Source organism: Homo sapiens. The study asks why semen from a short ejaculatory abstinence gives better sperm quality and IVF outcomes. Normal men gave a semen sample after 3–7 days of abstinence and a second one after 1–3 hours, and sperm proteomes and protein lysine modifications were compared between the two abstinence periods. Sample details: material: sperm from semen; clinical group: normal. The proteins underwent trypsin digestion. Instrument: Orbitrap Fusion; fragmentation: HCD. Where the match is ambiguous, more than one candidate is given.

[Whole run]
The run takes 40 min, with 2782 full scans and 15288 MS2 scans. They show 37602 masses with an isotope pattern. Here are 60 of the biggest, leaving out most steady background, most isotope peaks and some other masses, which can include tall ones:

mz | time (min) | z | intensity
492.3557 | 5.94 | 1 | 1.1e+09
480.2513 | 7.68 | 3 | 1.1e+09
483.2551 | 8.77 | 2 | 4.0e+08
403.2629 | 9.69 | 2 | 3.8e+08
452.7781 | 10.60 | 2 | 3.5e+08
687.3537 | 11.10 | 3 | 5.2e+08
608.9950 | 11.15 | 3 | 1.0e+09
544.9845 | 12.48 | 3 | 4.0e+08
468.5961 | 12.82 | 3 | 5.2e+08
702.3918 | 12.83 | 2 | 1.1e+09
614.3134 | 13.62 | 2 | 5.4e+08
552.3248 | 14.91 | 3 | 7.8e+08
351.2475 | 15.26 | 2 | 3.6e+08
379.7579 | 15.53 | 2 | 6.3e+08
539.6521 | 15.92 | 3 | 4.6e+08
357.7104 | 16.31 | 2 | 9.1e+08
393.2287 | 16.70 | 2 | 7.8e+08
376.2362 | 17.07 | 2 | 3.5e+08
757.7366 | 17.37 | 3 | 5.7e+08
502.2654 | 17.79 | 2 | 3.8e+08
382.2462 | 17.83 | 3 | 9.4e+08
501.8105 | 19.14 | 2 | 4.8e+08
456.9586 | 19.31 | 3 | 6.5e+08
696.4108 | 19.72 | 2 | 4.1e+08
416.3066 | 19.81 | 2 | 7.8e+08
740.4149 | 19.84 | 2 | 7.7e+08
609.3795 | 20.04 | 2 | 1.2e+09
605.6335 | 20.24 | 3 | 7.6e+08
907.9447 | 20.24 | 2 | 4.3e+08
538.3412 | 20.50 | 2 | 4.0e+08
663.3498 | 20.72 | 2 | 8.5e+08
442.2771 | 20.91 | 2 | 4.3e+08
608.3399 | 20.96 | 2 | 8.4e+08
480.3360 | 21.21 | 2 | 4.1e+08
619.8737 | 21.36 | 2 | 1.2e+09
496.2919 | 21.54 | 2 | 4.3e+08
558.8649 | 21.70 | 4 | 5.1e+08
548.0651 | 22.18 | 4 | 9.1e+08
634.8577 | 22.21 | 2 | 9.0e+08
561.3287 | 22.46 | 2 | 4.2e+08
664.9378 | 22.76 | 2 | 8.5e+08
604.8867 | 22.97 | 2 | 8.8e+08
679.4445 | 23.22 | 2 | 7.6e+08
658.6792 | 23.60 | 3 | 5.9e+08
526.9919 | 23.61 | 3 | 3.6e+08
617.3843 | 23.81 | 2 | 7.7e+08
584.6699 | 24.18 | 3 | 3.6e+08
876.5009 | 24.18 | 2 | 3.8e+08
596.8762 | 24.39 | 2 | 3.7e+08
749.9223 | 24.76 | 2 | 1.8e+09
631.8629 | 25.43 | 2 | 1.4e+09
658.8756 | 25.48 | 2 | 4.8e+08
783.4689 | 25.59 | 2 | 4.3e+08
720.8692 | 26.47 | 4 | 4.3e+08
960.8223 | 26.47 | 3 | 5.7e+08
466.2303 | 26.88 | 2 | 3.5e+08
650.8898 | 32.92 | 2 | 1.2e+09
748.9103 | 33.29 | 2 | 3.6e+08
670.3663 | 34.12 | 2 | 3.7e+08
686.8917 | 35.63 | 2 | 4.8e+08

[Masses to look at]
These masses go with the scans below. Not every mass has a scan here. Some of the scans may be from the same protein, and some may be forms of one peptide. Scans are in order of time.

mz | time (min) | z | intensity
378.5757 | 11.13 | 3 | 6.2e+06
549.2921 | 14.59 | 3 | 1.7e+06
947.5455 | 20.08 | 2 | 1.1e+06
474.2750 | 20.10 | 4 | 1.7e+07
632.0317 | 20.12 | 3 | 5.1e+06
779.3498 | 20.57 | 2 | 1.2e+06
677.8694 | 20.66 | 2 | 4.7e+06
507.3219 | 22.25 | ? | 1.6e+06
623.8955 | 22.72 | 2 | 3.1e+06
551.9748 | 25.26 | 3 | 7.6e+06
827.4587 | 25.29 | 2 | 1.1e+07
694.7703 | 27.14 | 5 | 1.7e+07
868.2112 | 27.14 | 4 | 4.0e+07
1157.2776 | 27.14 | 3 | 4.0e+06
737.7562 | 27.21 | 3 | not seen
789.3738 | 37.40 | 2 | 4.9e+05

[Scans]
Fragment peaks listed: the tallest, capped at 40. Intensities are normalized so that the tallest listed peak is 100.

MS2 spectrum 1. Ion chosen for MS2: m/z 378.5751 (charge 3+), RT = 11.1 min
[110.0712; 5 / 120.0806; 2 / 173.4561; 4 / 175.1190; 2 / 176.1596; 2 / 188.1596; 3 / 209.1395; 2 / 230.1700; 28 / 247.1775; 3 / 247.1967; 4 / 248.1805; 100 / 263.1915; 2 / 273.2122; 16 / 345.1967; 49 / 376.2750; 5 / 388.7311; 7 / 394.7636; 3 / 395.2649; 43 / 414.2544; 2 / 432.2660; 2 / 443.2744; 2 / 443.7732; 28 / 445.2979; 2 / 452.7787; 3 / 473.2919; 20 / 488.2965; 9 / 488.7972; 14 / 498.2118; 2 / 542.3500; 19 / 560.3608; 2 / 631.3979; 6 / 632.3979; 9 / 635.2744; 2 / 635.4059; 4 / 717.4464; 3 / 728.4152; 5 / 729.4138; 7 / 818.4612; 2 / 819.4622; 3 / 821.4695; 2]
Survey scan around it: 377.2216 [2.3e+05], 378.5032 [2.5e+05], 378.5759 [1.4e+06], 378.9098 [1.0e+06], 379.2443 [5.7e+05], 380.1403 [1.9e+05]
Peak identities: -
Assignment: no confident match

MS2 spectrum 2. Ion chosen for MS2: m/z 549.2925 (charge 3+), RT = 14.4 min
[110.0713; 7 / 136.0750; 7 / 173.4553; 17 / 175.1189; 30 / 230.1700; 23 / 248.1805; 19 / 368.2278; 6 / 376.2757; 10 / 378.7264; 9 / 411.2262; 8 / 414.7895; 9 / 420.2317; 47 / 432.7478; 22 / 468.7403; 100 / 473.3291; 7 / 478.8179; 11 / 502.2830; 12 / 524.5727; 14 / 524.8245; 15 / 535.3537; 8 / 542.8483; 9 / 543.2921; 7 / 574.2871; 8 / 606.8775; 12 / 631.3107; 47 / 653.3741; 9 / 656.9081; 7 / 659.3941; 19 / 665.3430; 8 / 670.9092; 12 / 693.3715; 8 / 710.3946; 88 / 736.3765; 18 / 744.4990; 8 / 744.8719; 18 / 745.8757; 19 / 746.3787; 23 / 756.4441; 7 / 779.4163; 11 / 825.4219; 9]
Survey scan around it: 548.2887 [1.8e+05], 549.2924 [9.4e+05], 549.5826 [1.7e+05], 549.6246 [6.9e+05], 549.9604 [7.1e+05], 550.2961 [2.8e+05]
Peak identities:
y1 +R: 175.1189
y6: 653.3741
y7 +G: 710.3946
y8 +D: 825.4219
b3 +(+229.16)-SQG: 502.2830
b4 +Y: 665.3430
b5²⁺ +R: 411.2262
b6²⁺ +D: 468.7403
b9²⁺ +GPG: 574.2871
b10²⁺ +N: 631.3107
b12²⁺ +PL: 736.3765
y3-NH3: 368.2278
y7-NH3: 693.3715
parent-H2O³⁺: 543.2921
immonium Y: 136.0750
cleaved tag: 230.1700
Assignment: (+229.16)-SQGYRDGPGNPLR - high, 99%
From: Ubiquitin carboxyl-terminal hydrolase 7 (USP7, Q93009)

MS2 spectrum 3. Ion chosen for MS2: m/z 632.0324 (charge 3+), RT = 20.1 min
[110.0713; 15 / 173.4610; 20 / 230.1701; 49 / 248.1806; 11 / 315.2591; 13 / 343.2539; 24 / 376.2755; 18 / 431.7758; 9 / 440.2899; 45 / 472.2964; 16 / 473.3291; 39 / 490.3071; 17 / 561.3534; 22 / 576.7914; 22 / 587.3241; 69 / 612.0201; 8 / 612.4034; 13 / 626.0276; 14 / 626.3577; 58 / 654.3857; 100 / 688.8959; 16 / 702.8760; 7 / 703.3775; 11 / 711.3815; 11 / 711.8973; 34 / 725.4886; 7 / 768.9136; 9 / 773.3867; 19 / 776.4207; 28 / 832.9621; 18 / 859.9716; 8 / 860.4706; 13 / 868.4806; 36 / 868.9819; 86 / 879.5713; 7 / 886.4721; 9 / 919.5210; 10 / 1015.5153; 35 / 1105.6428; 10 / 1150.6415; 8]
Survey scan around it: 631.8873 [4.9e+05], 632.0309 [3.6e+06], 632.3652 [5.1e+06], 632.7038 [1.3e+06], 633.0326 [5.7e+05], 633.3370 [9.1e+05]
Peak identities:
y1 +K(+229.16): 376.2755
y2 +P: 473.3291
y5 +HIR: 879.5713
y5²⁺: 440.2899
y7²⁺ +LE: 561.3534
y9²⁺ +GE: 654.3857
y10²⁺ +N(+0.98): 711.8973
y11²⁺ +E: 776.4207
b1 +(+229.16)-L: 343.2539
b2 +E: 472.2964
b3 +N(+0.98): 587.3241
b5 +GE: 773.3867
b6 +L: 886.4721
b7 +E: 1015.5153
b8²⁺ +H: 576.7914
b10²⁺ +IR: 711.3815
y3-NH3: 612.4034
y4-NH3: 725.4886
y5-NH3²⁺: 431.7758
b10-NH3²⁺: 702.8760
a1: 315.2591
parent-H2O³⁺: 626.0276
parent-NH3³⁺: 626.3577
immonium H: 110.0713
cleaved tag: 230.1701
b10-NH3²⁺ isotope: 703.3775
Assignment: (+229.16)-LEN(+0.98)GELEHIRPK(+229.16) - high, 99%
From: Platelet-activating factor acetylhydrolase IB subunit alpha1 (PAFAH1B3, Q15102)

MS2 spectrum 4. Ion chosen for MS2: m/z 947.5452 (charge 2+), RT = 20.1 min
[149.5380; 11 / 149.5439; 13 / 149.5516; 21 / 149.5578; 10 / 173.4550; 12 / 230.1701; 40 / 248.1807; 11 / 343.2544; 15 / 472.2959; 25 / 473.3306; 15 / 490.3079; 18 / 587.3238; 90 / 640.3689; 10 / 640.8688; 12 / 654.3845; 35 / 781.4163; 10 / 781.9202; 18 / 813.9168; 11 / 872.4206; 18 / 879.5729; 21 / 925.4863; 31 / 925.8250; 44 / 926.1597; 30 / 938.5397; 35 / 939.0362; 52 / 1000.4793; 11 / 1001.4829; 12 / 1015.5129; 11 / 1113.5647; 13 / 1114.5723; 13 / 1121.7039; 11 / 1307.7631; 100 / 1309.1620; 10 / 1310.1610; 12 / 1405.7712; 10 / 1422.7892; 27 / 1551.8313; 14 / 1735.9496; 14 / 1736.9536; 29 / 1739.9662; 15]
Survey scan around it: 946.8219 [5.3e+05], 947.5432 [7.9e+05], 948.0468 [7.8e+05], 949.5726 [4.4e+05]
The same neutral mass as scan 3, at another charge and at about the same time. Shared peaks include that scan's b1, b2, b3, b7, y2, y5 and y9²⁺.
Peak identities:
y2 +PK(+229.16): 473.3306
y5 +HIR: 879.5729
y7 +LE: 1121.7039
y9 +GE: 1307.7631
y9²⁺: 654.3845
y10 +N(+0.98): 1422.7892
y11 +E: 1551.8313
b1 +(+229.16)-L: 343.2544
b2 +E: 472.2959
b3 +N(+0.98): 587.3238
b7: 1015.5129
y10-NH3: 1405.7712
parent-H2O²⁺: 938.5397
parent-NH3²⁺: 939.0362
cleaved tag: 230.1701
Assignment: (+229.16)-LEN(+0.98)GELEHIRPK(+229.16) - high, 99%
From: Platelet-activating factor acetylhydrolase IB subunit alpha1 (PAFAH1B3, Q15102)

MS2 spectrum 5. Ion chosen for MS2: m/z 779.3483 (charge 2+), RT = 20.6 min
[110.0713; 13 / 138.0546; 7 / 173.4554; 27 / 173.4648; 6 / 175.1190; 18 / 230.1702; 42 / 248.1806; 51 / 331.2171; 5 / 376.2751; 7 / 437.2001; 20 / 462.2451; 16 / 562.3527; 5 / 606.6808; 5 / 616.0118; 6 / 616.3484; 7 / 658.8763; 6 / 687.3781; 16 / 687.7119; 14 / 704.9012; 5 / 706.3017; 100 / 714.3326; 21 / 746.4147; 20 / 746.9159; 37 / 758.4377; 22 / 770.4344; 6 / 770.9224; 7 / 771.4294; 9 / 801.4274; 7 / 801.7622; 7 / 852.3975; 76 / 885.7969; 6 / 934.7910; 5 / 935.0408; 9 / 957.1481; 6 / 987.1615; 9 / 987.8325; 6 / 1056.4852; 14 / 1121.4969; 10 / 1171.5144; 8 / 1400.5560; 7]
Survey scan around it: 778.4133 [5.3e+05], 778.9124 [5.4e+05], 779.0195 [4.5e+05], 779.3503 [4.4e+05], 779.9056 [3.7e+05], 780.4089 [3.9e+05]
Peak identities:
y1 +R: 175.1190
y3 +MM: 437.2001
y6 +PGD: 706.3017
b1 +(+229.16)-T: 331.2171
b6: 852.3975
b9 +PGD: 1121.4969
cleaved tag: 230.1702
Assignment: (+229.16)-TTSSMDPGDMMR - fairly high, 90%
From: MAP/microtubule affinity-regulating kinase 3 (MARK3, P27448)

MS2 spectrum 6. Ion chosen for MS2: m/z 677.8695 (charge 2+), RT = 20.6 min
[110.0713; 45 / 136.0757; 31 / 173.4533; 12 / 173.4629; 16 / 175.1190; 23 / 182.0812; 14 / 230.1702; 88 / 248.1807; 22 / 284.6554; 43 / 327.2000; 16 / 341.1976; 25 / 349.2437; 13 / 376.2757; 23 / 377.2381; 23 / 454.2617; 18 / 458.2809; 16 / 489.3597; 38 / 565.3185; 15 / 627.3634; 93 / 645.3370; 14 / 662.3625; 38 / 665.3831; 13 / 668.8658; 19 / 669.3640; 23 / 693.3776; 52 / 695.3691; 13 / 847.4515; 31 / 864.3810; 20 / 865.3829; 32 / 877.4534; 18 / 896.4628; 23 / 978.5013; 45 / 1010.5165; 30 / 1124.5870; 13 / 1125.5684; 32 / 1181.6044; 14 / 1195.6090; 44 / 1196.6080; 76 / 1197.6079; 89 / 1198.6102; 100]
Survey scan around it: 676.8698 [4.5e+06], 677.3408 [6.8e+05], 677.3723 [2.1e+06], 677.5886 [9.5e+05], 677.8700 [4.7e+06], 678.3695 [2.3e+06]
Peak identities:
y1 +R: 175.1190
y6: 662.3625
y8 +SQ: 877.4534
y9 +T: 978.5013
b1 +(+229.16)-F: 377.2381
b3 +TS: 565.3185
b4 +Q: 693.3776
b6 +PG: 847.4515
b7 +Y: 1010.5165
y6-NH3: 645.3370
a1: 349.2437
a4: 665.3831
parent-H2O²⁺: 668.8658
immonium Y: 136.0757
cleaved tag: 230.1702
parent-H2O²⁺ isotope: 669.3640
Assignment: (+229.16)-FTSQPGYIGR - high, 99%
From: MAM domain-containing protein 2 (MAMDC2, Q7Z304)

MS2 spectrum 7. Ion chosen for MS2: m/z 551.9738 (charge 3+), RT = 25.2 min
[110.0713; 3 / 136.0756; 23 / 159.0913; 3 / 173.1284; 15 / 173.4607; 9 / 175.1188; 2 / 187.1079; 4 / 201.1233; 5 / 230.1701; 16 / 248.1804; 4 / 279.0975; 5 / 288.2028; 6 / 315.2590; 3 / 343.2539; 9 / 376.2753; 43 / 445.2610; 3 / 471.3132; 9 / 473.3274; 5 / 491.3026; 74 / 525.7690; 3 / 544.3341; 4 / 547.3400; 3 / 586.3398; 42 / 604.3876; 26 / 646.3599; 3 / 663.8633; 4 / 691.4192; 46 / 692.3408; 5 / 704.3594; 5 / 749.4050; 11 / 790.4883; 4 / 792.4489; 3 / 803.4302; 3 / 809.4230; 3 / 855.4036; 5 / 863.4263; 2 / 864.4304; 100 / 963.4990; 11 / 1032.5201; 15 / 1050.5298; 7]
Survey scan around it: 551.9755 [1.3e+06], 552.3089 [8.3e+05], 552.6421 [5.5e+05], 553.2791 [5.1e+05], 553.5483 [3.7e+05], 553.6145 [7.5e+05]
Peak identities:
y1 +K(+229.16): 376.2753
y2 +D: 491.3026
y3 +L: 604.3876
y4 +S: 691.4192
y5 +V: 790.4883
b1 +(+229.16)-I: 343.2539
b2 +Q: 471.3132
b3 +D: 586.3398
b4 +Y: 749.4050
b5 +D: 864.4304
b6 +V: 963.4990
b7 +S: 1050.5298
b7-H2O: 1032.5201
a1: 315.2590
int. SL-CO: 173.1284
int. VS: 187.1079
int. SL: 201.1233
int. DY: 279.0975
immonium Y: 136.0756
cleaved tag: 230.1701
Assignment: (+229.16)-IQDYDVSLDK(+229.16) - high, 99%
From: Ubiquitin carboxyl-terminal hydrolase 7 (USP7, Q93009)

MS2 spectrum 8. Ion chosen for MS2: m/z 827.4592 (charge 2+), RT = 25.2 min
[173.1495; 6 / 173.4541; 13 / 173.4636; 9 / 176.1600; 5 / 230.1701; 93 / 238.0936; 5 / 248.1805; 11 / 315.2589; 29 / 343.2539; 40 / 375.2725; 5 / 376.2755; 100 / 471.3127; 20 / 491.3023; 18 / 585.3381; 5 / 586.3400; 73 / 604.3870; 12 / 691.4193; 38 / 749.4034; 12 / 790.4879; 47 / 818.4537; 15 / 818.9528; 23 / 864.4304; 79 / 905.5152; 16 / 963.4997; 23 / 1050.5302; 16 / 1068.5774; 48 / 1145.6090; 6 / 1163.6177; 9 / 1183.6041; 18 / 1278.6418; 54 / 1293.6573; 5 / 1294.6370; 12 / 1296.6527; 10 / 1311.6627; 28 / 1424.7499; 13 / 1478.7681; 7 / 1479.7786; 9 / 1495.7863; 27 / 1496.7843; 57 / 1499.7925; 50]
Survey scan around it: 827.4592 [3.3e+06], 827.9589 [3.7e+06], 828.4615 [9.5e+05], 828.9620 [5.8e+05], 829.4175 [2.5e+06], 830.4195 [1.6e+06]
The same neutral mass as scan 7, at another charge and at about the same time. The peaks in common include that scan's b5, b6, b7, y1, y2, y3, y4 and y5.
Peak identities:
y1 +K(+229.16): 376.2755
y2 +D: 491.3023
y3 +L: 604.3870
y4 +S: 691.4193
y5 +V: 790.4879
y6 +D: 905.5152
y7 +Y: 1068.5774
y8 +D: 1183.6041
y9 +Q: 1311.6627
b1 +(+229.16)-I: 343.2539
b2 +Q: 471.3127
b3 +D: 586.3400
b4 +Y: 749.4034
b5 +D: 864.4304
b6 +V: 963.4997
b7 +S: 1050.5302
b8 +L: 1163.6177
b9 +D: 1278.6418
y9-H2O: 1293.6573
y9-NH3: 1294.6370
b8-H2O: 1145.6090
a1: 315.2589
parent-H2O²⁺: 818.4537
parent-NH3²⁺: 818.9528
cleaved tag: 230.1701
Assignment: (+229.16)-IQDYDVSLDK(+229.16) - high, 99%
From: Ubiquitin carboxyl-terminal hydrolase 7 (USP7, Q93009)

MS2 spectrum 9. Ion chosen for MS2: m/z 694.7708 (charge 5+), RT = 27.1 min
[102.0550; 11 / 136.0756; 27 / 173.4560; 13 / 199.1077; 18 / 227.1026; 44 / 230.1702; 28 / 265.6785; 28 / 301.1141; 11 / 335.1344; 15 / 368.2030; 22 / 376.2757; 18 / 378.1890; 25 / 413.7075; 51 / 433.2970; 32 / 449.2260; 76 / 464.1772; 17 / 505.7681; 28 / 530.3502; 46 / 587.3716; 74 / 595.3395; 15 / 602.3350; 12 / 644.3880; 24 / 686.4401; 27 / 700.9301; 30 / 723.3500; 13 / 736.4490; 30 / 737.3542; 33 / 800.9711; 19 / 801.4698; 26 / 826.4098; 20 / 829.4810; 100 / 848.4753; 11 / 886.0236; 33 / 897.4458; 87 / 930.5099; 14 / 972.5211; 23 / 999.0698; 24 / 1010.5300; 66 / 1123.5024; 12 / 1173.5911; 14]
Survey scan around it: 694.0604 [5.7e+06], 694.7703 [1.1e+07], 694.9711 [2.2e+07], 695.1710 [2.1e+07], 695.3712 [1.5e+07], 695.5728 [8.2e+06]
Peak identities:
y1 +K(+229.16): 376.2757
y2 +G: 433.2970
y3 +P: 530.3502
y3²⁺: 265.6785
y4 +G: 587.3716
y5 +V: 686.4401
y6 +D: 801.4698
y7 +E: 930.5099
y8²⁺ +K(+229.16): 644.3880
y9²⁺ +L: 700.9301
y10²⁺ +A: 736.4490
y11²⁺ +E: 800.9711
y12²⁺ +G: 829.4810
y13²⁺ +I: 886.0236
y15²⁺ +PE: 999.0698
b3 +(+229.16)-HID: 595.3395
b4²⁺ +C(+57.02): 378.1890
b5 +A: 826.4098
b5²⁺: 413.7075
b6 +A: 897.4458
b6²⁺: 449.2260
b7 +I: 1010.5300
b7²⁺: 505.7681
b8 +Y: 1173.5911
b11²⁺ +GNE: 737.3542
int. EP-CO: 199.1077
int. EP: 227.1026
int. GNE: 301.1141
int. YGN: 335.1344
int. YGNE: 464.1772
int. K(+229.16)ED: 602.3350
immonium E: 102.0550
immonium Y: 136.0756
cleaved tag: 230.1702
Assignment: (+229.16)-HIDC(+57.02)AAIYGNEPEIGEALK(+229.16)EDVGPGK(+229.16) - high, 99%
From: Aldo-keto reductase family 1 member A1 (AKR1A1, P14550)

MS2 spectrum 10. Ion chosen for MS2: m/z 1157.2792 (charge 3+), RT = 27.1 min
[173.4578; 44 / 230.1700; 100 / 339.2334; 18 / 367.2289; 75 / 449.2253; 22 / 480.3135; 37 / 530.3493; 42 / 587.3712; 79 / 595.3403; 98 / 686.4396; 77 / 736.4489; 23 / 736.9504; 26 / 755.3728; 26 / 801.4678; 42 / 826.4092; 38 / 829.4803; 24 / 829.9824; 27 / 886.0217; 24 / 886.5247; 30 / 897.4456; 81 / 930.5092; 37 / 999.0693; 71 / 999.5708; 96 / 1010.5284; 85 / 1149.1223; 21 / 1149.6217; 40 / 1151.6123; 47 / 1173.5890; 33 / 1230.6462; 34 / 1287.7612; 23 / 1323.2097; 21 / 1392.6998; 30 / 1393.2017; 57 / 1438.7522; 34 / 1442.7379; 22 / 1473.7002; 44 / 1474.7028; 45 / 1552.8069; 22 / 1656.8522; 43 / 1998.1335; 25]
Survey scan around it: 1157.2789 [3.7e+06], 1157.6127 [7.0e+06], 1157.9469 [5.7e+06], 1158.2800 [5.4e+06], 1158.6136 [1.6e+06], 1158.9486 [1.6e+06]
Same neutral mass as scan 9, at another charge and at about the same time. Shared peaks include that scan's y4, y5, y6, y7, y10²⁺, y12²⁺, y13²⁺ and y15²⁺.
Peak identities:
y3 +PGK(+229.16): 530.3493
y4 +G: 587.3712
y5 +V: 686.4396
y6 +D: 801.4678
y7 +E: 930.5092
y8 +K(+229.16): 1287.7612
y10²⁺ +AL: 736.4489
y12²⁺ +GE: 829.4803
y13²⁺ +I: 886.0217
y15²⁺ +PE: 999.0693
y18²⁺ +GNE: 1149.1223
y19²⁺ +Y: 1230.6462
b1 +(+229.16)-H: 367.2289
b2 +I: 480.3135
b3 +D: 595.3403
b4 +C(+57.02): 755.3728
b5 +A: 826.4092
b6 +A: 897.4456
b6²⁺: 449.2253
b7 +I: 1010.5284
b8 +Y: 1173.5890
b11 +GNE: 1473.7002
b21²⁺: 1392.6998
a1: 339.2334
parent-NH3³⁺: 1151.6123
cleaved tag: 230.1700
y10²⁺ isotope: 736.9504
y12²⁺ isotope: 829.9824
y13²⁺ isotope: 886.5247
y15²⁺ isotope: 999.5708
y18²⁺ isotope: 1149.6217
b21²⁺ isotope: 1393.2017
b11 isotope: 1474.7028
Assignment: (+229.16)-HIDC(+57.02)AAIYGNEPEIGEALK(+229.16)EDVGPGK(+229.16) - high, 99%
From: Aldo-keto reductase family 1 member A1 (AKR1A1, P14550)

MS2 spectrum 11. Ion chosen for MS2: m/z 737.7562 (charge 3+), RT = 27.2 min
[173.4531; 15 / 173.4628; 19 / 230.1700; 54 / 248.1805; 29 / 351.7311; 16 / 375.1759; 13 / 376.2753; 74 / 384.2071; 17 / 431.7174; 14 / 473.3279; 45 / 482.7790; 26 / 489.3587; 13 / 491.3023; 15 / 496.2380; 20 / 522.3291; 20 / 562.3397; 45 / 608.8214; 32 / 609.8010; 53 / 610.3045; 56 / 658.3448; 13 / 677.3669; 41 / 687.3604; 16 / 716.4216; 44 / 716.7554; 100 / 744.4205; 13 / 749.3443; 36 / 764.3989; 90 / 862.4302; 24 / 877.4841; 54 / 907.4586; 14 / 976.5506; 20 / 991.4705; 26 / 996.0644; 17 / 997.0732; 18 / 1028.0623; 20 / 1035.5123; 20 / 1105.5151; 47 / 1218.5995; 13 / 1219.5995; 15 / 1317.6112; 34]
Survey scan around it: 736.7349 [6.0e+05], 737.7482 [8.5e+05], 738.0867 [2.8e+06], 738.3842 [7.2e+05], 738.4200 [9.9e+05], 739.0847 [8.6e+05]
Peak identities:
y1 +K(+229.16): 376.2753
y2 +L: 489.3587
b4²⁺: 482.7790
b6²⁺ +HD: 608.8214
parent-CH4SO³⁺: 716.4216
cleaved tag: 230.1700
parent-CH4SO³⁺ isotope: 716.7554
Assignment: (+229.16)-FDK(+229.16)DHDVM(+15.99)LFLK(+229.16) - fairly high, 90%
From: Ubiquitin carboxyl-terminal hydrolase 7 (USP7, Q93009)

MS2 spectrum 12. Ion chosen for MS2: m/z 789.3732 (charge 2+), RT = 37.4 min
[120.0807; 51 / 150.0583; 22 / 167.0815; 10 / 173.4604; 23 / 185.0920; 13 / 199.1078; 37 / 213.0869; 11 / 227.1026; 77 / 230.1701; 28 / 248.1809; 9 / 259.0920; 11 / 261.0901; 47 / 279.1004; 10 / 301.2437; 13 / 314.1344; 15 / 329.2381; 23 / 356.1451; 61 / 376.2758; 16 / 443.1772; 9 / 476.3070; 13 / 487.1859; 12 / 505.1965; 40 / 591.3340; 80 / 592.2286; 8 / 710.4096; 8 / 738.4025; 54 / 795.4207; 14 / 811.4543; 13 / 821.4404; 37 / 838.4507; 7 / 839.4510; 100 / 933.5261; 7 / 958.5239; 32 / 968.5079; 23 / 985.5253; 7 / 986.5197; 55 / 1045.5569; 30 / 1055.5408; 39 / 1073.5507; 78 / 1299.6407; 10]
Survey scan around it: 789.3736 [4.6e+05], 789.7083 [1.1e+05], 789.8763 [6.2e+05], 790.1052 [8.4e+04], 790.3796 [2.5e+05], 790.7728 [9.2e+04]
Peak identities:
y1 +M: 150.0583
y2 +E: 279.1004
y4 +PE: 505.1965
y5 +S: 592.2286
b1 +(+229.16)-V: 329.2381
b2 +F: 476.3070
b3 +D: 591.3340
b4 +F: 738.4025
b5 +T: 839.4510
b6 +F: 986.5197
b7 +S: 1073.5507
b9 +PE: 1299.6407
y2-H2O: 261.0901
y4-H2O: 487.1859
b5-H2O: 821.4404
b6-H2O: 968.5079
b7-H2O: 1055.5408
a1: 301.2437
a4: 710.4096
a5: 811.4543
a6: 958.5239
a7: 1045.5569
int. SP-H2O: 167.0815
int. SP: 185.0920
int. PE-CO: 199.1078
int. PE: 227.1026
int. EE: 259.0920
int. SPE: 314.1344
int. PEE: 356.1451
int. SPEE: 443.1772
immonium F: 120.0807
cleaved tag: 230.1701
Assignment: (+229.16)-VFDFTFSPEEM - high, 99%
From: Aldo-keto reductase family 1 member A1 (AKR1A1, P14550)

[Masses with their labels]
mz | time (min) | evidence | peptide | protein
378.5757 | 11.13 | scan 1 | no label | -
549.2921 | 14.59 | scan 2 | (+229.16)-SQGYRDGPGNPLR | USP7
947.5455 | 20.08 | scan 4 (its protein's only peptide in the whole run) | (+229.16)-LEN(+0.98)GELEHIRPK(+229.16) | PAFAH1B3 (rests on one peptide)
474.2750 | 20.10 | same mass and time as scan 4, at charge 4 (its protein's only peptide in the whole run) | (+229.16)-LEN(+0.98)GELEHIRPK(+229.16) | PAFAH1B3 (rests on one peptide)
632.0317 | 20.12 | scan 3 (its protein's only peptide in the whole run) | (+229.16)-LEN(+0.98)GELEHIRPK(+229.16) | PAFAH1B3 (rests on one peptide)
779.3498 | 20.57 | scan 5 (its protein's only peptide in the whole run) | (+229.16)-TTSSMDPGDMMR | MARK3 (rests on one peptide)
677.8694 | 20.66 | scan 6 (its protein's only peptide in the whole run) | (+229.16)-FTSQPGYIGR | MAMDC2 (rests on one peptide)
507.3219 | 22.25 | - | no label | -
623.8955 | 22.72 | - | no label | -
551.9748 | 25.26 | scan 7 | (+229.16)-IQDYDVSLDK(+229.16) | USP7
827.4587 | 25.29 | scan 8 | (+229.16)-IQDYDVSLDK(+229.16) | USP7
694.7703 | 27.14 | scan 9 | (+229.16)-HIDC(+57.02)AAIYGNEPEIGEALK(+229.16)EDVGPGK(+229.16) | AKR1A1
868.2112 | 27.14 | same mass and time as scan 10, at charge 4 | (+229.16)-HIDC(+57.02)AAIYGNEPEIGEALK(+229.16)EDVGPGK(+229.16) | AKR1A1
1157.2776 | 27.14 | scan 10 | (+229.16)-HIDC(+57.02)AAIYGNEPEIGEALK(+229.16)EDVGPGK(+229.16) | AKR1A1
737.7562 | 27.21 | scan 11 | (+229.16)-FDK(+229.16)DHDVM(+15.99)LFLK(+229.16) | USP7
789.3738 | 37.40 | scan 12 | (+229.16)-VFDFTFSPEEM | AKR1A1

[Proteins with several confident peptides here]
- Scans 2, 7, 8 and 11: 3 peptides of Ubiquitin carboxyl-terminal hydrolase 7 (USP7, Q93009). These scans cover residues 679-690, 746-755 and 842-854 of its 1102 residues.
- Scans 9, 10 and 12: 2 peptides of Aldo-keto reductase family 1 member A1 (AKR1A1, P14550). These scans cover residues 43-68 and 276-286 of its 325 residues.